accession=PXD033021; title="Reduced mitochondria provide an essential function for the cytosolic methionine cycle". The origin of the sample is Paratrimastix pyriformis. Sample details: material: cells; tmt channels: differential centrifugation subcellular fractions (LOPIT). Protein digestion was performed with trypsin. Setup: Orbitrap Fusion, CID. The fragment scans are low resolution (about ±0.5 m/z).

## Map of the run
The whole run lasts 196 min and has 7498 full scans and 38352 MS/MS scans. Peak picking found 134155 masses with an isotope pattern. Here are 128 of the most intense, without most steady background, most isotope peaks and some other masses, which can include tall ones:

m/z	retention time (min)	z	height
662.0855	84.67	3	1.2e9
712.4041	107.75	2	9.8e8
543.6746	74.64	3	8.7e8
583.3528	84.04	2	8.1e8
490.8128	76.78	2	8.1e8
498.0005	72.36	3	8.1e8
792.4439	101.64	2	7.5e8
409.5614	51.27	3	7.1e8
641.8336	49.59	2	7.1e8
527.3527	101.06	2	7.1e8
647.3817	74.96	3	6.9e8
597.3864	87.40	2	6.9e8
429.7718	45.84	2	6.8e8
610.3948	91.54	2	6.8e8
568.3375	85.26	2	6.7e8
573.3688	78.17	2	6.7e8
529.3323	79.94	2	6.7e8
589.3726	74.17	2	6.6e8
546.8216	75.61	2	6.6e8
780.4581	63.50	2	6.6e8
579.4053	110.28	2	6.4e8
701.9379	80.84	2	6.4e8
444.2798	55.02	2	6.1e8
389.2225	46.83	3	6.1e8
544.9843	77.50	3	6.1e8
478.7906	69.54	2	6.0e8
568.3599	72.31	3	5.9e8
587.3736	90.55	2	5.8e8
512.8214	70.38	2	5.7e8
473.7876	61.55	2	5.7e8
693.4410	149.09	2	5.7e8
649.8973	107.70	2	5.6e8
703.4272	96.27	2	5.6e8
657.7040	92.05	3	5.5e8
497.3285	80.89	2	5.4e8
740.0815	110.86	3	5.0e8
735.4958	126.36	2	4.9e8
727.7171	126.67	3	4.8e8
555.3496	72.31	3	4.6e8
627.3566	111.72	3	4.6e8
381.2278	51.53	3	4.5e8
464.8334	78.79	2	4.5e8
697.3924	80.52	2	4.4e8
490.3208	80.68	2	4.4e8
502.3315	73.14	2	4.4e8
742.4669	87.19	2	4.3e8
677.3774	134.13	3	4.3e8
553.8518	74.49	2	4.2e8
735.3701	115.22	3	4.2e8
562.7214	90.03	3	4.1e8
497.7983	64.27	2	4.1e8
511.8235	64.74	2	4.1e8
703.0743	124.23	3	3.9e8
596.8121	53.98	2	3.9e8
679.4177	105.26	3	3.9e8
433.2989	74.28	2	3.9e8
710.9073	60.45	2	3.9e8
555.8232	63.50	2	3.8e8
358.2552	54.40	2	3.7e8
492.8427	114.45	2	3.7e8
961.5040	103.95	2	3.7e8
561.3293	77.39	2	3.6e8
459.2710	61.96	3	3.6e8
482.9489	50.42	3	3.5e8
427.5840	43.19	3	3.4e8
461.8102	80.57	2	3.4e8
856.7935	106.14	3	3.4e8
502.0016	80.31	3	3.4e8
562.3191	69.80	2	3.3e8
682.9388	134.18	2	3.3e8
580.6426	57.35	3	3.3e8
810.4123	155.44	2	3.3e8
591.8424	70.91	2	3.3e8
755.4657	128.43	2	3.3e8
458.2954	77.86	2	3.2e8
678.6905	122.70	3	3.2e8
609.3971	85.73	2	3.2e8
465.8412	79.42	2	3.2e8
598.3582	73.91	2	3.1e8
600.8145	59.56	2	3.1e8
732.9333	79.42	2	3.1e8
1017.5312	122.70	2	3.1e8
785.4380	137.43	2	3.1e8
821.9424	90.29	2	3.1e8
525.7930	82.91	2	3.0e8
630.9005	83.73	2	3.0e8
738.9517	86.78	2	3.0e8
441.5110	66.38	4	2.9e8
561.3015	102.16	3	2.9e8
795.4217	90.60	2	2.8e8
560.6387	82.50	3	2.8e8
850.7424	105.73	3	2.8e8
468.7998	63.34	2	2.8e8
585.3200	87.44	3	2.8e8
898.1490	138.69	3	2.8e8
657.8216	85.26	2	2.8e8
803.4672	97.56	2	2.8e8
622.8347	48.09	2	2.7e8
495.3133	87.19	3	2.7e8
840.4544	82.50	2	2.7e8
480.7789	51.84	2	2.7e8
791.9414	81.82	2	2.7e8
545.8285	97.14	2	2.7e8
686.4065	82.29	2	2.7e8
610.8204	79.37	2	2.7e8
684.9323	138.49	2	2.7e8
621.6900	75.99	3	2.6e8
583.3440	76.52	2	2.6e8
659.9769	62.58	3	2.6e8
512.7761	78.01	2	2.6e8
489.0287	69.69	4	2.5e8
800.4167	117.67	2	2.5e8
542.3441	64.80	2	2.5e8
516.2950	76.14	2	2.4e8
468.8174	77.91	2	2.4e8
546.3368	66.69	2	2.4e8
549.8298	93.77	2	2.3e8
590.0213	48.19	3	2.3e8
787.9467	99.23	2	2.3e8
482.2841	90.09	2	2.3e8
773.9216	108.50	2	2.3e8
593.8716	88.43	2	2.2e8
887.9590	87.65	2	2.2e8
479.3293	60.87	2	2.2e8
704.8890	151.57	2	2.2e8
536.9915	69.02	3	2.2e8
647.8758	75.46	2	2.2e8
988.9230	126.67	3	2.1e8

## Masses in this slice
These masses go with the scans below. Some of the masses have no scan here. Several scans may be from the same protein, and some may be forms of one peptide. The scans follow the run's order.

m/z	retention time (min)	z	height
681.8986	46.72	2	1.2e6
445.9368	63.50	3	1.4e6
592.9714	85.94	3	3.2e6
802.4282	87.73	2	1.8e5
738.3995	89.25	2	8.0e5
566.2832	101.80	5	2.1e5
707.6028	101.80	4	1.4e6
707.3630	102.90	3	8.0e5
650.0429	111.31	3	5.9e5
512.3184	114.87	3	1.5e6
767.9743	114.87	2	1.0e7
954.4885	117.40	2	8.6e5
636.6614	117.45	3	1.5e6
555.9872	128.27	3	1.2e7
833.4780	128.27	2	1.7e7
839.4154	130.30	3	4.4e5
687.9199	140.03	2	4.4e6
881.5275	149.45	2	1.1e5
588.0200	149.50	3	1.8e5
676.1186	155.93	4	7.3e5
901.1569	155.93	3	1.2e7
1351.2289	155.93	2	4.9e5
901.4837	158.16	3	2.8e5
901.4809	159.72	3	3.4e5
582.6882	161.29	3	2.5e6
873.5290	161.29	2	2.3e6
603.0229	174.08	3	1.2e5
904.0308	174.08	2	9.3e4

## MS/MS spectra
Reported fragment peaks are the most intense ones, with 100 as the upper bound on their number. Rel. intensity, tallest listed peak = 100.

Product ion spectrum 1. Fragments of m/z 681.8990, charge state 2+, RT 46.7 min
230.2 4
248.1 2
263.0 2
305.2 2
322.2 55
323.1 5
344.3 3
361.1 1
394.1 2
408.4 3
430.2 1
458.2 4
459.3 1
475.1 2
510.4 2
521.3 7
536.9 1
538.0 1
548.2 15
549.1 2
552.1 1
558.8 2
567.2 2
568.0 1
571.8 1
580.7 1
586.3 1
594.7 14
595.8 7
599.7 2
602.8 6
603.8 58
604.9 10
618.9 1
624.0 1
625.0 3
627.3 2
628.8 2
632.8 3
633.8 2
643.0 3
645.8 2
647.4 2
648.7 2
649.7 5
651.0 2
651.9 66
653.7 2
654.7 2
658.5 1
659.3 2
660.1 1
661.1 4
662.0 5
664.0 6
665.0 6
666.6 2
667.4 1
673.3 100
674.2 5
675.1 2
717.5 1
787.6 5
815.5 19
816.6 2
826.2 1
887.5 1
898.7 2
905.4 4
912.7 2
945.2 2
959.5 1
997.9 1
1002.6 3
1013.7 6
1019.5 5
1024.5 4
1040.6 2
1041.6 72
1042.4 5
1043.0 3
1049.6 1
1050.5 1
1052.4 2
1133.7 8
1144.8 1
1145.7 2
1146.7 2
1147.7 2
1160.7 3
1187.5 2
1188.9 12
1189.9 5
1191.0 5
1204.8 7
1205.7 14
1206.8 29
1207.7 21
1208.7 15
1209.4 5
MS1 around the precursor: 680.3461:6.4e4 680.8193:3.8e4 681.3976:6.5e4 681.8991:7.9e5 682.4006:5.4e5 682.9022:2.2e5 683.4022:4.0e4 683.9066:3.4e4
Identified fragments:
y2: 322.2
y4: 548.2
y5: 905.4
y6: 1019.5
b1: 344.3
b2: 458.2
b3: 815.5
b5: 1041.6
b6: 1188.9
b6++: 594.7
y2-NH3: 305.2
y6-NH3: 1002.6
b5-NH3: 1024.5
a3: 787.6
a5: 1013.7
a6: 1160.7
parent-H2O++: 673.3
b2 isotope: 459.3
y4 isotope: 549.1
b3 isotope: 816.6
b6 isotope: 1189.9
Putative peptide: [TMT6plex]-NNK[TMT6plex]PEFR
Match probability: 65%
Next best: none close

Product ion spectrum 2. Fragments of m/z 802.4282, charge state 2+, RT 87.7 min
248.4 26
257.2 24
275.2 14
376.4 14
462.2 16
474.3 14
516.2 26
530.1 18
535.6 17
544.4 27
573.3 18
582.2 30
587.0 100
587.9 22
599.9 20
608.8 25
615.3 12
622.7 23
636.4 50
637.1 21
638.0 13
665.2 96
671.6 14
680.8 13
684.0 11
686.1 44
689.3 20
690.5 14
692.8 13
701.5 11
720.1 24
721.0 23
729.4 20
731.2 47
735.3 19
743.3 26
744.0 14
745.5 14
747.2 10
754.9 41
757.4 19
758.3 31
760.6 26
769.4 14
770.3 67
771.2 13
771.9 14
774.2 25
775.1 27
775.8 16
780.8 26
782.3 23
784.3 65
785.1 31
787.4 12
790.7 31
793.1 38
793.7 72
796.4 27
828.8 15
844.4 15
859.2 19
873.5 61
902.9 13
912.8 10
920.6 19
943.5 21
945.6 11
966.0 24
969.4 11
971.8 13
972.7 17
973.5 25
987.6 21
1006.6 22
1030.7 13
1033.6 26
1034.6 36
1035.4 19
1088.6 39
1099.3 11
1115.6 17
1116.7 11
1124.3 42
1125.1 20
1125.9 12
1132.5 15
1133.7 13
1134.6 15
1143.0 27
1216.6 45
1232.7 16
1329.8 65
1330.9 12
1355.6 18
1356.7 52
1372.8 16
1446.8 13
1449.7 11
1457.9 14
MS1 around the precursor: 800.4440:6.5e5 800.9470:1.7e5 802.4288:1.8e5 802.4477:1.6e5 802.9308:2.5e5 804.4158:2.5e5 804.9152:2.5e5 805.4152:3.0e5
Identified fragments:
y2: 275.2
y4: 516.2
y6: 731.2
y7: 844.4
y8: 945.6
b3: 544.4
b5: 760.6
b6: 873.5
b7: 987.6
b8: 1088.6
b9: 1216.6
b10: 1329.8
b11: 1457.9
y2-H2O: 257.2
parent-H2O++: 793.7
b10 isotope: 1330.9
Putative peptide: [TMT6plex]-SQVDTLNTQIQQ
Match probability: 99%
Next best: none close

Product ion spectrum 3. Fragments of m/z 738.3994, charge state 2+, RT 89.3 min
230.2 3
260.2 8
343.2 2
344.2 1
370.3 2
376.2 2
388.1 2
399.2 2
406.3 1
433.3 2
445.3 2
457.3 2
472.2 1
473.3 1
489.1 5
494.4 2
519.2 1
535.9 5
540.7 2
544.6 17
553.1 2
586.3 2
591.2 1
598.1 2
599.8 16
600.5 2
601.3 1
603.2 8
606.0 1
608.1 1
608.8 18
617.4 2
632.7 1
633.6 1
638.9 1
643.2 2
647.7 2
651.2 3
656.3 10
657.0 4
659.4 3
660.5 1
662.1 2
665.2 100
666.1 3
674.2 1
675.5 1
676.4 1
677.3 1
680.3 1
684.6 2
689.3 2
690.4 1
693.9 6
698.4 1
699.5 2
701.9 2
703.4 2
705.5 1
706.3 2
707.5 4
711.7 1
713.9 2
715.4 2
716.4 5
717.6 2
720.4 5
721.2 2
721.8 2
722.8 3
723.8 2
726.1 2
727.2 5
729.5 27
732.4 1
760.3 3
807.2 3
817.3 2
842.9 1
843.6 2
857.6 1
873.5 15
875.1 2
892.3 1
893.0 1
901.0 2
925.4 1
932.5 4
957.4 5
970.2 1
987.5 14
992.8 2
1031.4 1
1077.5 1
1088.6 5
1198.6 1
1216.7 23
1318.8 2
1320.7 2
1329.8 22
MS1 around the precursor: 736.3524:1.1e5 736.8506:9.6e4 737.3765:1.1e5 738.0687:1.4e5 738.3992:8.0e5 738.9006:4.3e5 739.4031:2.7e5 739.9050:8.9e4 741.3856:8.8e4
Compared with scan 2, this peptide measures about 128.06 Da lighter. Recurring here: scan 2's b6, b7, b8, b9 and b10. Shifted by that mass: scan 2's y4 to 388.1 (y3 here), y6 to 603.2 (y5 here), y7 to 716.4 (y6 here), y8 to 817.3 (y7 here).
Identified fragments:
y2: 260.2
y3: 388.1
y5: 603.2
y6: 716.4
y7: 817.3
y8: 932.5
b2: 445.3
b4: 659.4
b6: 873.5
b7: 987.5
b8: 1088.6
b9: 1216.7
b10: 1329.8
parent-H2O++: 729.5
b4 isotope: 660.5
y6 isotope: 717.6
Putative peptide: [TMT6plex]-SQVDTLNTQIQ
Match probability: 99%
Next best: none close

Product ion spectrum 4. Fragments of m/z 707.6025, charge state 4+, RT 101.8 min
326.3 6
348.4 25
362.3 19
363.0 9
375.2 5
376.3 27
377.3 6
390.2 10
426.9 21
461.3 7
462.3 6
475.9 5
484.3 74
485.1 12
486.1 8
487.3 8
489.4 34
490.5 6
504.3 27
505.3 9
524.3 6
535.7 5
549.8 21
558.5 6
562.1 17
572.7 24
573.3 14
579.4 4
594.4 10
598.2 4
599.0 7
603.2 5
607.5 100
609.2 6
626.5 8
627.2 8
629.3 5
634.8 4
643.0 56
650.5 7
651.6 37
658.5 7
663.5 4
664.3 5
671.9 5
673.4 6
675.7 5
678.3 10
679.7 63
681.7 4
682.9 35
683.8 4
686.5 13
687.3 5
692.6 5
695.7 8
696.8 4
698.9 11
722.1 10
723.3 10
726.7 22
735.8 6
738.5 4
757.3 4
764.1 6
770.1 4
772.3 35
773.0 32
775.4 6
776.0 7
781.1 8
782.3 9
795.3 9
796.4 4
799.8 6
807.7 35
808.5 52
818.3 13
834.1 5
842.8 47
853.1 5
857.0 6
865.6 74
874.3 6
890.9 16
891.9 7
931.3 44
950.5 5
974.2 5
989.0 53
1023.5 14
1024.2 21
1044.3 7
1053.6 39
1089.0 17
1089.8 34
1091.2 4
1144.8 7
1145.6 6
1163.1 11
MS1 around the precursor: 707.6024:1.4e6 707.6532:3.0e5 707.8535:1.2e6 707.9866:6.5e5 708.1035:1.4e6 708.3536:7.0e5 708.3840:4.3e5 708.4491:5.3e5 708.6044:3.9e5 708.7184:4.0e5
Identified fragments:
y1: 376.3
y2: 504.3
y3: 651.6
y4: 782.3
y8: 1144.8
y10++: 679.7
y11++: 772.3
y13++: 865.6
y14++: 931.3
b1: 390.2
b2: 489.4
b5++: 426.9
b6++: 484.3
b7++: 549.8
b8++: 607.5
b9++: 643.0
b12++: 842.8
b12+++: 562.1
b13++: 890.9
b16++: 1023.5
b16+++: 682.9
b17++: 1089.0
b19+++: 818.3
a2: 461.3
a1 or b4++: 362.3
b17+++ or b10-H2O++: 726.7
y1 isotope: 377.3
b2 isotope: 490.5
y2 isotope: 505.3
y8 isotope: 1145.6
Putative peptide: [TMT6plex]-C[Carbamidomethyl]VPHEDMDAWGRPPPAMFQK[TMT6plex]
Match probability: 99%
Next best: none close

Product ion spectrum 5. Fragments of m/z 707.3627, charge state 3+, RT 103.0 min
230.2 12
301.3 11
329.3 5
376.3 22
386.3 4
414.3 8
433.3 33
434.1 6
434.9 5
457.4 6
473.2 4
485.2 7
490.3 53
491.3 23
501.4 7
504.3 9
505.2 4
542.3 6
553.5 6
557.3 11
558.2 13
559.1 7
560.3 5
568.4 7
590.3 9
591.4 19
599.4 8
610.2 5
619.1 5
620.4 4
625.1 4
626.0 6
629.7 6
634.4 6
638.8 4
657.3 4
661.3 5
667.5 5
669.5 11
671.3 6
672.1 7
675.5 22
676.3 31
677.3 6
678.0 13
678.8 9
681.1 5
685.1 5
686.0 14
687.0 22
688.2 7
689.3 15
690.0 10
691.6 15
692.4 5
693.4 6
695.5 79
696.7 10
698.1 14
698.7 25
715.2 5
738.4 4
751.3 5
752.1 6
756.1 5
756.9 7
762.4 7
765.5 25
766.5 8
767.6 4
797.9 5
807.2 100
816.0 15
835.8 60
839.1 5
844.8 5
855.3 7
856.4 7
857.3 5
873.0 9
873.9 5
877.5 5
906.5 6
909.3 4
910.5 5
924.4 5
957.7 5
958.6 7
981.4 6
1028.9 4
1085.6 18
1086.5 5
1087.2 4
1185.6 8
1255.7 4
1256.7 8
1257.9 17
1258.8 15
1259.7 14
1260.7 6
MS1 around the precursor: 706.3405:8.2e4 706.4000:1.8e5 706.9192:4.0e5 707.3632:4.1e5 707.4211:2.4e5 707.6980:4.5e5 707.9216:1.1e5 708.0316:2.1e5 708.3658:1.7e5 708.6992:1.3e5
Identified fragments:
y1: 376.3
y2: 433.3
y3: 490.3
y4: 591.4
y14++: 807.2
b13++: 816.0
b15++: 873.0
y5-NH3: 675.5
y7-NH3: 906.5
y11-H2O++: 669.5
b9-H2O++: 590.3
y8-NH3++ or y8-H2O++: 504.3
b12++ or b5: 765.5
y2 isotope: 434.1
y3 isotope: 491.3
Putative peptide: [TMT6plex]-YDGLSPSFTC[Carbamidomethyl]ATTGGK[TMT6plex]
Match probability: 95%
Next best: none close

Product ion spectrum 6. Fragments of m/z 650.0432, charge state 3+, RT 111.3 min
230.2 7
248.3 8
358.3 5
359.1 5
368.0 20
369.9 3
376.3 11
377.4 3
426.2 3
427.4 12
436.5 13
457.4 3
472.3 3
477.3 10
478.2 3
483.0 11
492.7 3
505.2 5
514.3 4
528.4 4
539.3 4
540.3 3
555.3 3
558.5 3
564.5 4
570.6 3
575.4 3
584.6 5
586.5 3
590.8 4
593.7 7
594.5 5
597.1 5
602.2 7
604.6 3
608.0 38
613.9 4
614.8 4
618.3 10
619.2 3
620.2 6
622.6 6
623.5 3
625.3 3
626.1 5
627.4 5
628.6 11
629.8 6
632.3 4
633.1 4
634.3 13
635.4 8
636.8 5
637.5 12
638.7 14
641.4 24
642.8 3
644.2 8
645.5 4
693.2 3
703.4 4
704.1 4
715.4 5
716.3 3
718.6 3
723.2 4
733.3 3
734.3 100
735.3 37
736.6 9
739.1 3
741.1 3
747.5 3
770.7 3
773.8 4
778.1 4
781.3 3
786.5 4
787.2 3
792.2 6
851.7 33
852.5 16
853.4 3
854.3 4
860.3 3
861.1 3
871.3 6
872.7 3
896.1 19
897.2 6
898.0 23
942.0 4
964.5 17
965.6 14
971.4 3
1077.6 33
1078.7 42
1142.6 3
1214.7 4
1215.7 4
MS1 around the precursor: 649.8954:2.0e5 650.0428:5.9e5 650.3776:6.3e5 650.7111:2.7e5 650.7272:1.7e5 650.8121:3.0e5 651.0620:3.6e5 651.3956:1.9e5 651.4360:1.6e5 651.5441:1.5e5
Identified fragments:
y1: 376.3
y2: 477.3
y3: 637.5
y4: 734.3
y4++: 368.0
y5++: 436.5
b3: 641.4
b5: 851.7
b6: 964.5
b6++: 483.0
b7: 1077.6
b8: 1214.7
b8++: 608.0
parent-H2O+++: 644.2
y2 isotope: 478.2
y4 isotope: 735.3
b5 isotope: 852.5
Putative peptide: [TMT6plex]-FYTPLLLHPC[Carbamidomethyl]TK[TMT6plex]
Match probability: 99%
Next best: none close

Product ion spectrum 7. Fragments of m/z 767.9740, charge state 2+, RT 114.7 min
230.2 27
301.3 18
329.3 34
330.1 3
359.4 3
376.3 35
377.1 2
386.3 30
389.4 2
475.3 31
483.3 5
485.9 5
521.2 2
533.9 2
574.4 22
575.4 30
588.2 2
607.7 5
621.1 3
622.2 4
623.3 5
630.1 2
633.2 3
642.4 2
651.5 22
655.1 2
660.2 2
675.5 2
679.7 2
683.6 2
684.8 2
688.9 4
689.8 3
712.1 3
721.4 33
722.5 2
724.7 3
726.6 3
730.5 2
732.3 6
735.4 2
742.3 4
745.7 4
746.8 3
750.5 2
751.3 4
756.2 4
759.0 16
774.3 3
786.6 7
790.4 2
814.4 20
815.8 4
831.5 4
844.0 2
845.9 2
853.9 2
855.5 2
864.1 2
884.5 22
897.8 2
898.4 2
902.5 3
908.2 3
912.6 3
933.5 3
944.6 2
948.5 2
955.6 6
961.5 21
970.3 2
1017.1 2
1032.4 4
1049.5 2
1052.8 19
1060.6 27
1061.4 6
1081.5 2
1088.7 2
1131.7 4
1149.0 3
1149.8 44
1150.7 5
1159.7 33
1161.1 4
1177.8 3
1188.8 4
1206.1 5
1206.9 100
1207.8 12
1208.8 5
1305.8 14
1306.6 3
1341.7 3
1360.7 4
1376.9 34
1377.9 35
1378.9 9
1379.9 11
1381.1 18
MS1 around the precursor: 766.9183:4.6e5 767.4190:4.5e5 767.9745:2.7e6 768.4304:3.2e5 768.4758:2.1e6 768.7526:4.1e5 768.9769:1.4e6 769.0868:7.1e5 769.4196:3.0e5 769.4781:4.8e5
Identified fragments:
y1: 376.3
y2: 475.3
y3: 574.4
y4: 721.4
y5: 884.5
y6: 955.6
y7: 1052.8
y8: 1149.8
y8++: 575.4
y9: 1206.9
b1: 329.3
b2: 386.3
b3: 483.3
b5: 651.5
b6: 814.4
b7: 961.5
b8: 1060.6
b9: 1159.7
a1: 301.3
parent-H2O++: 759.0
y1 isotope: 377.1
y4 isotope: 722.5
b8 isotope: 1061.4
y8 isotope: 1150.7
y9 isotope: 1207.8
Putative peptide: [TMT6plex]-VGPPAYFVVK[TMT6plex]
Match probability: 99%
Next best: none close

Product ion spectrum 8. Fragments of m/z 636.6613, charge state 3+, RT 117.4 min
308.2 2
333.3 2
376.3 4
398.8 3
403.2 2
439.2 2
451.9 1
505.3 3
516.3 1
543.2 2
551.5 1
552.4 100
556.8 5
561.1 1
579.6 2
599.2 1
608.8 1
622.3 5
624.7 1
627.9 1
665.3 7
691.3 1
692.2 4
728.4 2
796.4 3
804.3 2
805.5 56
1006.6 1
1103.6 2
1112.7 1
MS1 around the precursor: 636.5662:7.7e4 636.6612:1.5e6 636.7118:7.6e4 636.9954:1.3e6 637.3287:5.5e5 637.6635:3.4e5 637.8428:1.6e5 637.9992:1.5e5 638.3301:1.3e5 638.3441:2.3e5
Identified fragments:
y1: 376.3
y2: 505.3
y3: 665.3
y4++: 398.8
y6: 1006.6
y7: 1103.6
y7++: 552.4
b4: 692.2
b5: 805.5
b8++: 556.8
b9++: 622.3
Putative peptide: [TMT6plex]-SDEMIPPLMC[Carbamidomethyl]EK[TMT6plex]
Match probability: 99%
Next best: none close

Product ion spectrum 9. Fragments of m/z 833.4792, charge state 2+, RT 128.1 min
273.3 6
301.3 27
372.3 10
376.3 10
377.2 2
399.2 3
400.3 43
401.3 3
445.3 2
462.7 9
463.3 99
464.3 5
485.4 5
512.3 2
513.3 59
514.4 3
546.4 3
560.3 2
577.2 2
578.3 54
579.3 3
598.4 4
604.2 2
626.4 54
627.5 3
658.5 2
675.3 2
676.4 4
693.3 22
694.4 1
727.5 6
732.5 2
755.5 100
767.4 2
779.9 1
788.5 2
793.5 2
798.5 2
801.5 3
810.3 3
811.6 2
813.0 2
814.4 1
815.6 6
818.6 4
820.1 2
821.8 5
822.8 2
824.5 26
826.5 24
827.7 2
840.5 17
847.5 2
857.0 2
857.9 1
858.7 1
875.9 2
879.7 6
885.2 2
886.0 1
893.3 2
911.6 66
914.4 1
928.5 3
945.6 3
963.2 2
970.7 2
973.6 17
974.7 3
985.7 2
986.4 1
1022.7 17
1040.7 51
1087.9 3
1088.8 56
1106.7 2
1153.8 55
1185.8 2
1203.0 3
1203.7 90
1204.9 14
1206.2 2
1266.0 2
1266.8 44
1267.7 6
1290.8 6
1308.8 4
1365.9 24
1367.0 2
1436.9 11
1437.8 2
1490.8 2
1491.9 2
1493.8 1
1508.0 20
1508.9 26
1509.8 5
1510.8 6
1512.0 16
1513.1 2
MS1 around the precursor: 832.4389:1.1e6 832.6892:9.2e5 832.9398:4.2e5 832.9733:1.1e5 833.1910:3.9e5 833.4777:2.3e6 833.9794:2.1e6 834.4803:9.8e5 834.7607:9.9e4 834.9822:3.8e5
Identified fragments:
y1: 376.3
y2: 463.3
y3: 578.3
y4: 693.3
y5: 840.5
y6: 911.6
y7: 1040.7
y8: 1153.8
y9: 1266.8
y10: 1365.9
b1: 301.3
b2: 400.3
b3: 513.3
b4: 626.4
b5: 755.5
b6: 826.5
b7: 973.6
b8: 1088.8
b9: 1203.7
b10: 1290.8
y3-H2O: 560.3
y4-H2O: 675.3
y4-NH3: 676.4
y7-H2O: 1022.7
a1: 273.3
a2: 372.3
a3: 485.4
a4: 598.4
a7: 945.6
parent-H2O++: 824.5
y1 isotope: 377.2
b2 isotope: 401.3
y2 isotope: 464.3
b3 isotope: 514.4
y3 isotope: 579.3
b4 isotope: 627.5
y4 isotope: 694.4
b7 isotope: 974.7
b9 isotope: 1204.9
y9 isotope: 1267.7
y10 isotope: 1367.0
Putative peptide: [TMT6plex]-AVLLEAFDDSK[TMT6plex]
Match probability: 99%
Next best: none close

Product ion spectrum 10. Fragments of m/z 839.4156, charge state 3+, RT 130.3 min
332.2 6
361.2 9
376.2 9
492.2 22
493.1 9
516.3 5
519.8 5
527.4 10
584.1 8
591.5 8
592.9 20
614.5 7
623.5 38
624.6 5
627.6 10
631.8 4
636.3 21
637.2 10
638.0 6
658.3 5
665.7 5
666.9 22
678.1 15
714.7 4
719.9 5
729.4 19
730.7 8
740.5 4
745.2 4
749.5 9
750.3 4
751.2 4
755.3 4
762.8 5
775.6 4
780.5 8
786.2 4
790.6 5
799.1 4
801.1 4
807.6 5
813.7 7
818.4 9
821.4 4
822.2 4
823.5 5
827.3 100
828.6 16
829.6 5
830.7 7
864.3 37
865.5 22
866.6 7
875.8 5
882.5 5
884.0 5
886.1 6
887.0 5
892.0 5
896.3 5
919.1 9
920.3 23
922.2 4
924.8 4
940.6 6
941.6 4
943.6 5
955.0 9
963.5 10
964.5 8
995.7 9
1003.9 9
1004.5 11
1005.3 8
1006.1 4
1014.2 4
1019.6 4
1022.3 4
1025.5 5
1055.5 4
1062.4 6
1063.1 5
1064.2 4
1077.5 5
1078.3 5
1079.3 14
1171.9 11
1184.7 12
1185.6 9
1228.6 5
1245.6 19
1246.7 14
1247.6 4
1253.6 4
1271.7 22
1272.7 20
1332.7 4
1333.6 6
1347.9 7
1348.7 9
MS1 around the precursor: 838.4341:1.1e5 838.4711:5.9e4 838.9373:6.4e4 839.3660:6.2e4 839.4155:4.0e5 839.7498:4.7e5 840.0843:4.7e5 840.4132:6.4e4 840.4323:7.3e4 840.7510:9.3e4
Identified fragments:
y2: 361.2
y3: 492.2
y4: 591.5
y6: 749.5
y7: 864.3
y8: 963.5
y9: 1077.5
y11: 1245.6
y11++: 623.5
y12: 1332.7
y12++: 666.9
y18++: 995.7
b3: 527.4
b4: 614.5
b5: 729.4
b7: 940.6
b9: 1184.7
b9++: 592.9
b10: 1271.7
b10++: 636.3
b14++: 827.3
b16++: 920.3
b20++: 1171.9
b10-H2O: 1253.6
b10-H2O++: 627.6
y3 isotope: 493.1
y6 isotope: 750.3
y7 isotope: 865.5
b7 isotope: 941.6
y8 isotope: 964.5
b9 isotope: 1185.6
y11 isotope: 1246.7
b10 isotope: 1272.7
Putative peptide: [TMT6plex]-ALLSDPNDESPANVDASVMWR
Match probability: 99%
Next best: none close

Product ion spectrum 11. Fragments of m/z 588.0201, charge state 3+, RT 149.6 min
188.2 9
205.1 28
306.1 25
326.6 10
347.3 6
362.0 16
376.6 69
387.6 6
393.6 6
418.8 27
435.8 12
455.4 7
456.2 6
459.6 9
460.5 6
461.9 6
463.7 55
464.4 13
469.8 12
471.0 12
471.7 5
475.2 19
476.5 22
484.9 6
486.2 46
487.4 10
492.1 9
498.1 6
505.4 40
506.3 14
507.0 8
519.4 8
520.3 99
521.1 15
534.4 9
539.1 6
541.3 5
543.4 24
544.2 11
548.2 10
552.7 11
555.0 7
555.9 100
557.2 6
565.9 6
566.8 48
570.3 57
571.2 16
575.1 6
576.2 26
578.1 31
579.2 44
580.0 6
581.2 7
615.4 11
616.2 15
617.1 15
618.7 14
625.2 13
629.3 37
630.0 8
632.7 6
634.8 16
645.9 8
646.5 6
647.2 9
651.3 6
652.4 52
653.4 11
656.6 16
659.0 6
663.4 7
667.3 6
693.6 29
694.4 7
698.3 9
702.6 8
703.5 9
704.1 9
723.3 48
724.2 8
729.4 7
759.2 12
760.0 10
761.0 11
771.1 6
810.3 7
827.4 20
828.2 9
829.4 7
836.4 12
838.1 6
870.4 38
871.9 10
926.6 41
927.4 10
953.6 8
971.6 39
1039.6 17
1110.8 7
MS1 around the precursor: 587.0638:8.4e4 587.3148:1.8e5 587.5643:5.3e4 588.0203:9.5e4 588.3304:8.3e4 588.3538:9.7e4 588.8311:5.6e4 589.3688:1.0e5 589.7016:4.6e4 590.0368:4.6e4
Identified fragments:
y2: 505.4
y3: 652.4
y4: 723.3
y5: 836.4
y5++: 418.8
y9++: 645.9
y10++: 702.6
b4: 698.3
b5: 827.4
b6: 926.6
b6++: 463.7
b7: 1039.6
b7++: 520.3
b8: 1110.8
b8++: 555.9
b9++: 629.3
y2 isotope: 506.3
y3 isotope: 653.4
y4 isotope: 724.2
Putative peptide: [TMT6plex]-ELLLEVLAM[Oxidation]EK[TMT6plex]
Match probability: 99%
Next best: none close

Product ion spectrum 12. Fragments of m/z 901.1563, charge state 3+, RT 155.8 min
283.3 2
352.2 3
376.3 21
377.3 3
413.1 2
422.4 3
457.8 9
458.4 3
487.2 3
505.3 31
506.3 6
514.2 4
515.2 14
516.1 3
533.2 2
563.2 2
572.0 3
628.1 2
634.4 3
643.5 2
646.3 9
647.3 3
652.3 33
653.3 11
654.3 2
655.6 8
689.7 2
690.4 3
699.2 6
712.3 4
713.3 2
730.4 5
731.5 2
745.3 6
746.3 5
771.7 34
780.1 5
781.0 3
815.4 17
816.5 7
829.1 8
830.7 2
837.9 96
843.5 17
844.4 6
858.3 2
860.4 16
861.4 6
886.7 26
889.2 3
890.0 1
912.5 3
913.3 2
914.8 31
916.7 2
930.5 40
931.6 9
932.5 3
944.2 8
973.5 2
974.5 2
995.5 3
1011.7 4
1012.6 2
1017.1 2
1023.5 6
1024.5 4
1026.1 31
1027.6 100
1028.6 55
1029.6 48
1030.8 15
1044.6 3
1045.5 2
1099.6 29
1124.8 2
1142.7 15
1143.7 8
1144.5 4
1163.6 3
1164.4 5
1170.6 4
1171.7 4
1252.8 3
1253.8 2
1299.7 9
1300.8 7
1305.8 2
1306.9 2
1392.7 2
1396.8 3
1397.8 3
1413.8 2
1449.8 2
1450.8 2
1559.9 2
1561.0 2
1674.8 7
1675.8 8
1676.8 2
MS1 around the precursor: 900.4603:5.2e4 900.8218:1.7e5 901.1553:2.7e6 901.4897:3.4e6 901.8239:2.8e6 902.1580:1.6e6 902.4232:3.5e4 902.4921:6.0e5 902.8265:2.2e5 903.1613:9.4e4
Identified fragments:
y1: 376.3
y2: 505.3
y3: 652.3
y4: 815.4
y5: 930.5
y7: 1142.7
y7++: 572.0
y9: 1392.7
y10: 1449.8
y12: 1674.8
y12++: 837.9
b3: 515.2
b5: 730.4
b6: 843.5
b7: 914.8
b7++: 457.8
b8: 1027.6
b10: 1252.8
b11++: 655.6
b12: 1396.8
b12++: 699.2
b13: 1559.9
b15++: 886.7
b16++: 944.2
b18++: 1099.6
b19++: 1163.6
y3-H2O: 634.4
y5-H2O: 912.5
y12-H2O++: 829.1
b5-H2O: 712.3
b11-H2O++: 646.3
b13-H2O++: 771.7
y1 isotope: 377.3
y2 isotope: 506.3
b3 isotope: 516.1
y3 isotope: 653.3
b5-H2O isotope: 713.3
b5 isotope: 731.5
y4 isotope: 816.5
b6 isotope: 844.4
y5-H2O isotope: 913.3
y5 isotope: 931.6
b8 isotope: 1028.6
y7 isotope: 1143.7
b10 isotope: 1253.8
y10 isotope: 1450.8
b13 isotope: 1561.0
y12 isotope: 1675.8
Putative peptide: [TMT6plex]-GLDQSIALPQGSYIVDYFEK[TMT6plex]
Match probability: 99%
Next best: none close

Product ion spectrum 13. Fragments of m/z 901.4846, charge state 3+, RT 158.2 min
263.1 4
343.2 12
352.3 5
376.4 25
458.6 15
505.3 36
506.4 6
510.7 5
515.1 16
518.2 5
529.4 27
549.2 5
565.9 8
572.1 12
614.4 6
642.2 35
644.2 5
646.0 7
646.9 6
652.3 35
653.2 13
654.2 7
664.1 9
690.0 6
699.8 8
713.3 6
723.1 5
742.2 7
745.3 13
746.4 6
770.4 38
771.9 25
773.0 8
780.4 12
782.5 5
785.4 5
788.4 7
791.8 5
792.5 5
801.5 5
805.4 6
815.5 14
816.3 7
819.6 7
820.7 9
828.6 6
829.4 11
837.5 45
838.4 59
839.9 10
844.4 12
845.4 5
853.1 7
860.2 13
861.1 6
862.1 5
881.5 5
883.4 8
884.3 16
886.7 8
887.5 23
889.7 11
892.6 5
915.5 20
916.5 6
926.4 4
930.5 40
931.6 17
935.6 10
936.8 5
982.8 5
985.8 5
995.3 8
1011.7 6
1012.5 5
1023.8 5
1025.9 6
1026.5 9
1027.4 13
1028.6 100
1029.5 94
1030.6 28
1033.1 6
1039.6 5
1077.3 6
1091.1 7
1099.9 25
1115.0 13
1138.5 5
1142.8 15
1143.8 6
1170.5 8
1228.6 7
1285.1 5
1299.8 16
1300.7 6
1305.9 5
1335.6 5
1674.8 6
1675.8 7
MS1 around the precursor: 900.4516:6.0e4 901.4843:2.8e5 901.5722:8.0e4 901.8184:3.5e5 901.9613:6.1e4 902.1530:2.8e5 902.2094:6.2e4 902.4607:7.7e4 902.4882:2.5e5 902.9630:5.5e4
Against scan 12, the neutral mass is about 0.98 Da heavier. Shared peaks include scan 12's y2, y3, y4, y5, y7, y7++, y12 and y12++.
Identified fragments:
y1: 376.4
y2: 505.3
y3: 652.3
y4: 815.5
y5: 930.5
y6: 1029.5
y7: 1142.8
y7++: 572.1
y12: 1674.8
y12++: 838.4
b6: 844.4
b7: 915.5
b8: 1028.6
b12++: 699.8
b14++: 837.5
b18++: 1099.9
b13-H2O++: 771.9
b16-H2O++: 935.6
y2 isotope: 506.4
y3 isotope: 653.2
y4 isotope: 816.3
b6 isotope: 845.4
b7 isotope: 916.5
y5 isotope: 931.6
y6 isotope: 1030.6
y7 isotope: 1143.8
y12 isotope: 1675.8
Putative peptide: [TMT6plex]-GLDQ[Deamidated]SIALPQGSYIVDYFEK[TMT6plex]
Match probability: 80%
Next best: [TMT6plex]-GLDQSIALPQ[Deamidated]GSYIVDYFEK[TMT6plex] (prob. 10%)
The site of the modification is ambiguous.

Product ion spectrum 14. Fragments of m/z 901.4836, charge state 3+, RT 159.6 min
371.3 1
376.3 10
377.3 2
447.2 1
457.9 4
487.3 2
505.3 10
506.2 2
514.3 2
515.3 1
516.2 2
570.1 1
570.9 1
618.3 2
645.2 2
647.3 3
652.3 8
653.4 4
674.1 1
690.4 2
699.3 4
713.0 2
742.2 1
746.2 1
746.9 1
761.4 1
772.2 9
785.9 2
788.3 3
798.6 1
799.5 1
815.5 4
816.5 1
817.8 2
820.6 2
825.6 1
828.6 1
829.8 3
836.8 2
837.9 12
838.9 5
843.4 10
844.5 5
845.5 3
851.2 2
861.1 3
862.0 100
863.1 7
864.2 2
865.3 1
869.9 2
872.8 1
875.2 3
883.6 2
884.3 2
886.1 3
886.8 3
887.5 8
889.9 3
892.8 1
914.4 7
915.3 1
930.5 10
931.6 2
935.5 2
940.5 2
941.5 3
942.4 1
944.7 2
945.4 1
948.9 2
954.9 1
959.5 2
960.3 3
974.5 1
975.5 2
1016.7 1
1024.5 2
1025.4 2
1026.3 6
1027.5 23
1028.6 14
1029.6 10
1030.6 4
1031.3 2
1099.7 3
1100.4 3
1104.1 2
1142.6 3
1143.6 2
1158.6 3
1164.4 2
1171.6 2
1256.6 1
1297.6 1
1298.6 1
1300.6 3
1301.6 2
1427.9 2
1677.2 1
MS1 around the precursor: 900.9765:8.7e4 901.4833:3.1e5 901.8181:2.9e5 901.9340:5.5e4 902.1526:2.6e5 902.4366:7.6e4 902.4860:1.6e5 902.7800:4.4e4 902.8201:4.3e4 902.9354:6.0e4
Compared with scan 12, this peptide measures about 0.98 Da heavier. Recurring here: that scan's b8, b12++, b18++, y1, y2, y3, y5 and y7.
Identified fragments:
y1: 376.3
y2: 505.3
y3: 652.3
y5: 930.5
y7: 1142.6
b6: 843.4
b7: 914.4
b8: 1027.5
b12++: 699.3
b18++: 1099.7
b10-H2O++: 618.3
b12-H2O++: 690.4
b13-H2O++: 772.2
y1 isotope: 377.3
y2 isotope: 506.2
b6 isotope: 844.5
b7 isotope: 915.3
y5 isotope: 931.6
b8 isotope: 1028.6
y7 isotope: 1143.6
Putative peptide: [TMT6plex]-GLDQSIALPQ[Deamidated]GSYIVDYFEK[TMT6plex]
Match probability: 80%
Next best: [TMT6plex]-GLDQ[Deamidated]SIALPQGSYIVDYFEK[TMT6plex] (prob. 5%)
The site of the modification is ambiguous.

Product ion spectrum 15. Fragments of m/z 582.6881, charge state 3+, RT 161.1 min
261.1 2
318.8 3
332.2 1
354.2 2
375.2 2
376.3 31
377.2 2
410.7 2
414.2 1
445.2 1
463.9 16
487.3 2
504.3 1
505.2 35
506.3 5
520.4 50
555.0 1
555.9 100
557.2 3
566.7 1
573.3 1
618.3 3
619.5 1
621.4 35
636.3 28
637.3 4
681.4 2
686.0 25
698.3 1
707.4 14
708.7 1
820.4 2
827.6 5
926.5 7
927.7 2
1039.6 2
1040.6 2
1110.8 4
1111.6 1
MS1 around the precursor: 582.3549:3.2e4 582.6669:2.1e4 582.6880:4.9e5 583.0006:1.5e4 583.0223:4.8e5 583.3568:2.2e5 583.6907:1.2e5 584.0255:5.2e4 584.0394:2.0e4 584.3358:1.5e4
Relative to scan 11, the neutral mass is about 16.00 Da lighter. Recurring here: scan 11's b5, b6, b6++, b7, b7++, b8, b8++ and y2. Shifted by that mass, divided by the ion's charge: scan 11's b9++ to 621.4, y3 to 636.3, y4 to 707.4, y5 to 820.4.
Identified fragments:
y1: 376.3
y2: 505.2
y3: 636.3
y3++: 318.8
y4: 707.4
y5: 820.4
b5: 827.6
b6: 926.5
b6++: 463.9
b7: 1039.6
b7++: 520.4
b8: 1110.8
b8++: 555.9
b9++: 621.4
b10++: 686.0
y2-H2O: 487.3
y3-H2O: 618.3
y1 isotope: 377.2
y2 isotope: 506.3
y3-H2O isotope: 619.5
y3 isotope: 637.3
b6 isotope: 927.7
b7 isotope: 1040.6
Putative peptide: [TMT6plex]-ELLLEVLAMEK[TMT6plex]
Match probability: 99%
Next best: none close

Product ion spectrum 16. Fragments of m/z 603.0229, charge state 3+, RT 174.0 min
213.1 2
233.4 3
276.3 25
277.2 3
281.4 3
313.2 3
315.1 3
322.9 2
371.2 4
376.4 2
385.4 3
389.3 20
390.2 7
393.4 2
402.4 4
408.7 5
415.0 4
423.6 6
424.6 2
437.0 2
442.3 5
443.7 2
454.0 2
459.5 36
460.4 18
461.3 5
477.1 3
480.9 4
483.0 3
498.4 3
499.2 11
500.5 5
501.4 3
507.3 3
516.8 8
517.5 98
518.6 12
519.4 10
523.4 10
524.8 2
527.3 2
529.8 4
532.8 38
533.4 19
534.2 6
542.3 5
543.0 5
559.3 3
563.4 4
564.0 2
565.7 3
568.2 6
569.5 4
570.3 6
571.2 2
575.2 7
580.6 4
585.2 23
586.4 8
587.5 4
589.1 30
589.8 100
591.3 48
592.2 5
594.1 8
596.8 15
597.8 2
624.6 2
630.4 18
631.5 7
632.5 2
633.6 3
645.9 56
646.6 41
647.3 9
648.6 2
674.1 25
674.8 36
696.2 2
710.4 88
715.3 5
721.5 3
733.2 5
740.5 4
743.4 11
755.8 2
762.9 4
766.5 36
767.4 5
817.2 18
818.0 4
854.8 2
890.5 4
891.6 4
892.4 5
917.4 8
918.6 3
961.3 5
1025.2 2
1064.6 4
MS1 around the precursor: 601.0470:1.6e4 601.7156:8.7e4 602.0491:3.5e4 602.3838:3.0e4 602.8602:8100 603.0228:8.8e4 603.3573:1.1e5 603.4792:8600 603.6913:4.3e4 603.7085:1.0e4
Identified fragments:
y2: 276.3
y3: 389.3
y5: 517.5
y6: 630.4
y7: 743.4
y8: 890.5
b2: 402.4
b7: 917.4
b7++: 459.5
b8: 1064.6
b8++: 532.8
b9++: 589.8
b10++: 645.9
b11++: 674.8
b12++: 710.4
b13++: 766.5
b14++: 817.2
y5-H2O: 499.2
y3 isotope: 390.2
y5 isotope: 518.6
y6 isotope: 631.5
b7 isotope: 918.6
Putative peptide: [TMT6plex]-ATTETLAFLLGALTR
Match probability: 99%
Next best: none close

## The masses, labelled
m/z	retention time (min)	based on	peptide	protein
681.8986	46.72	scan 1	[TMT6plex]-NNK[TMT6plex]PEFR (uncertain)	Ubiquitin-conjugating enzyme E2 7 (A0ABQ8URL3), if the peptide is right
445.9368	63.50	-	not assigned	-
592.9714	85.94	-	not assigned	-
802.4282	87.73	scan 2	[TMT6plex]-SQVDTLNTQIQQ	Niemann-Pick type protein 1B (A0ABQ8UVJ2)
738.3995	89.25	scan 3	[TMT6plex]-SQVDTLNTQIQ	Niemann-Pick type protein 1B (A0ABQ8UVJ2)
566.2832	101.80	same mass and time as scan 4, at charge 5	[TMT6plex]-C[Carbamidomethyl]VPHEDMDAWGRPPPAMFQK[TMT6plex]	Niemann-Pick type protein 1B (A0ABQ8UVJ2)
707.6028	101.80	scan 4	[TMT6plex]-C[Carbamidomethyl]VPHEDMDAWGRPPPAMFQK[TMT6plex]	Niemann-Pick type protein 1B (A0ABQ8UVJ2)
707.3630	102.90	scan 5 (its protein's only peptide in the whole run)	[TMT6plex]-YDGLSPSFTC[Carbamidomethyl]ATTGGK[TMT6plex]	Bardet-Biedl syndrome 2 protein (A0ABQ8UN31) (rests on one peptide)
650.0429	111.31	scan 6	[TMT6plex]-FYTPLLLHPC[Carbamidomethyl]TK[TMT6plex]	Niemann-Pick type protein 1B (A0ABQ8UVJ2)
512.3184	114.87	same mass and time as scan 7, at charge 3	[TMT6plex]-VGPPAYFVVK[TMT6plex]	Niemann-Pick type protein 1B (A0ABQ8UVJ2)
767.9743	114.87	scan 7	[TMT6plex]-VGPPAYFVVK[TMT6plex]	Niemann-Pick type protein 1B (A0ABQ8UVJ2)
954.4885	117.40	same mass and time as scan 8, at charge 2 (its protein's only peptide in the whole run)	[TMT6plex]-SDEMIPPLMC[Carbamidomethyl]EK[TMT6plex]	Serine protease (A0ABQ8UD34) (rests on one peptide)
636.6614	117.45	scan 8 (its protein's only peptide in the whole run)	[TMT6plex]-SDEMIPPLMC[Carbamidomethyl]EK[TMT6plex]	Serine protease (A0ABQ8UD34) (rests on one peptide)
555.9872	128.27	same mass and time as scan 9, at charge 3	[TMT6plex]-AVLLEAFDDSK[TMT6plex]	Niemann-Pick type protein 1B (A0ABQ8UVJ2)
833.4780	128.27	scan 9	[TMT6plex]-AVLLEAFDDSK[TMT6plex]	Niemann-Pick type protein 1B (A0ABQ8UVJ2)
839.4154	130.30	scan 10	[TMT6plex]-ALLSDPNDESPANVDASVMWR	Ubiquitin-conjugating enzyme E2 7 (A0ABQ8URL3)
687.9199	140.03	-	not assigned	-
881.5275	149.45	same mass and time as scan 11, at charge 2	[TMT6plex]-ELLLEVLAM[Oxidation]EK[TMT6plex]	Niemann-Pick type protein 1B (A0ABQ8UVJ2)
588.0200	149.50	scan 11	[TMT6plex]-ELLLEVLAM[Oxidation]EK[TMT6plex]	Niemann-Pick type protein 1B (A0ABQ8UVJ2)
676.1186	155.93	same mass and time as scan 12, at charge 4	[TMT6plex]-GLDQSIALPQGSYIVDYFEK[TMT6plex]	Niemann-Pick type protein 1B (A0ABQ8UVJ2)
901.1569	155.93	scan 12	[TMT6plex]-GLDQSIALPQGSYIVDYFEK[TMT6plex]	Niemann-Pick type protein 1B (A0ABQ8UVJ2)
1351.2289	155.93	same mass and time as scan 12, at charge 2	[TMT6plex]-GLDQSIALPQGSYIVDYFEK[TMT6plex]	Niemann-Pick type protein 1B (A0ABQ8UVJ2)
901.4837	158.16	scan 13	[TMT6plex]-GLDQ[Deamidated]SIALPQGSYIVDYFEK[TMT6plex] (site uncertain)	Niemann-Pick type protein 1B (A0ABQ8UVJ2)
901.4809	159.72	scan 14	[TMT6plex]-GLDQSIALPQ[Deamidated]GSYIVDYFEK[TMT6plex] (site uncertain)	Niemann-Pick type protein 1B (A0ABQ8UVJ2)
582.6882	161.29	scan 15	[TMT6plex]-ELLLEVLAMEK[TMT6plex]	Niemann-Pick type protein 1B (A0ABQ8UVJ2)
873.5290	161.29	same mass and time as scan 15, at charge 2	[TMT6plex]-ELLLEVLAMEK[TMT6plex]	Niemann-Pick type protein 1B (A0ABQ8UVJ2)
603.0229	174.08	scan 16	[TMT6plex]-ATTETLAFLLGALTR	Niemann-Pick type protein 1B (A0ABQ8UVJ2)
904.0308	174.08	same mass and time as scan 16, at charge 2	[TMT6plex]-ATTETLAFLLGALTR	Niemann-Pick type protein 1B (A0ABQ8UVJ2)

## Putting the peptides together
- Scans 2, 3, 4, 6, 7, 9, 11, 12, 13, 14, 15 and 16: 9 peptides of Niemann-Pick type protein 1B (PAPYR_1949, A0ABQ8UVJ2). These scans cover residues 74-85, 303-313, 409-419, 689-703, 842-853, 877-896, 903-912 and 1000-1019 of its 1317 residues.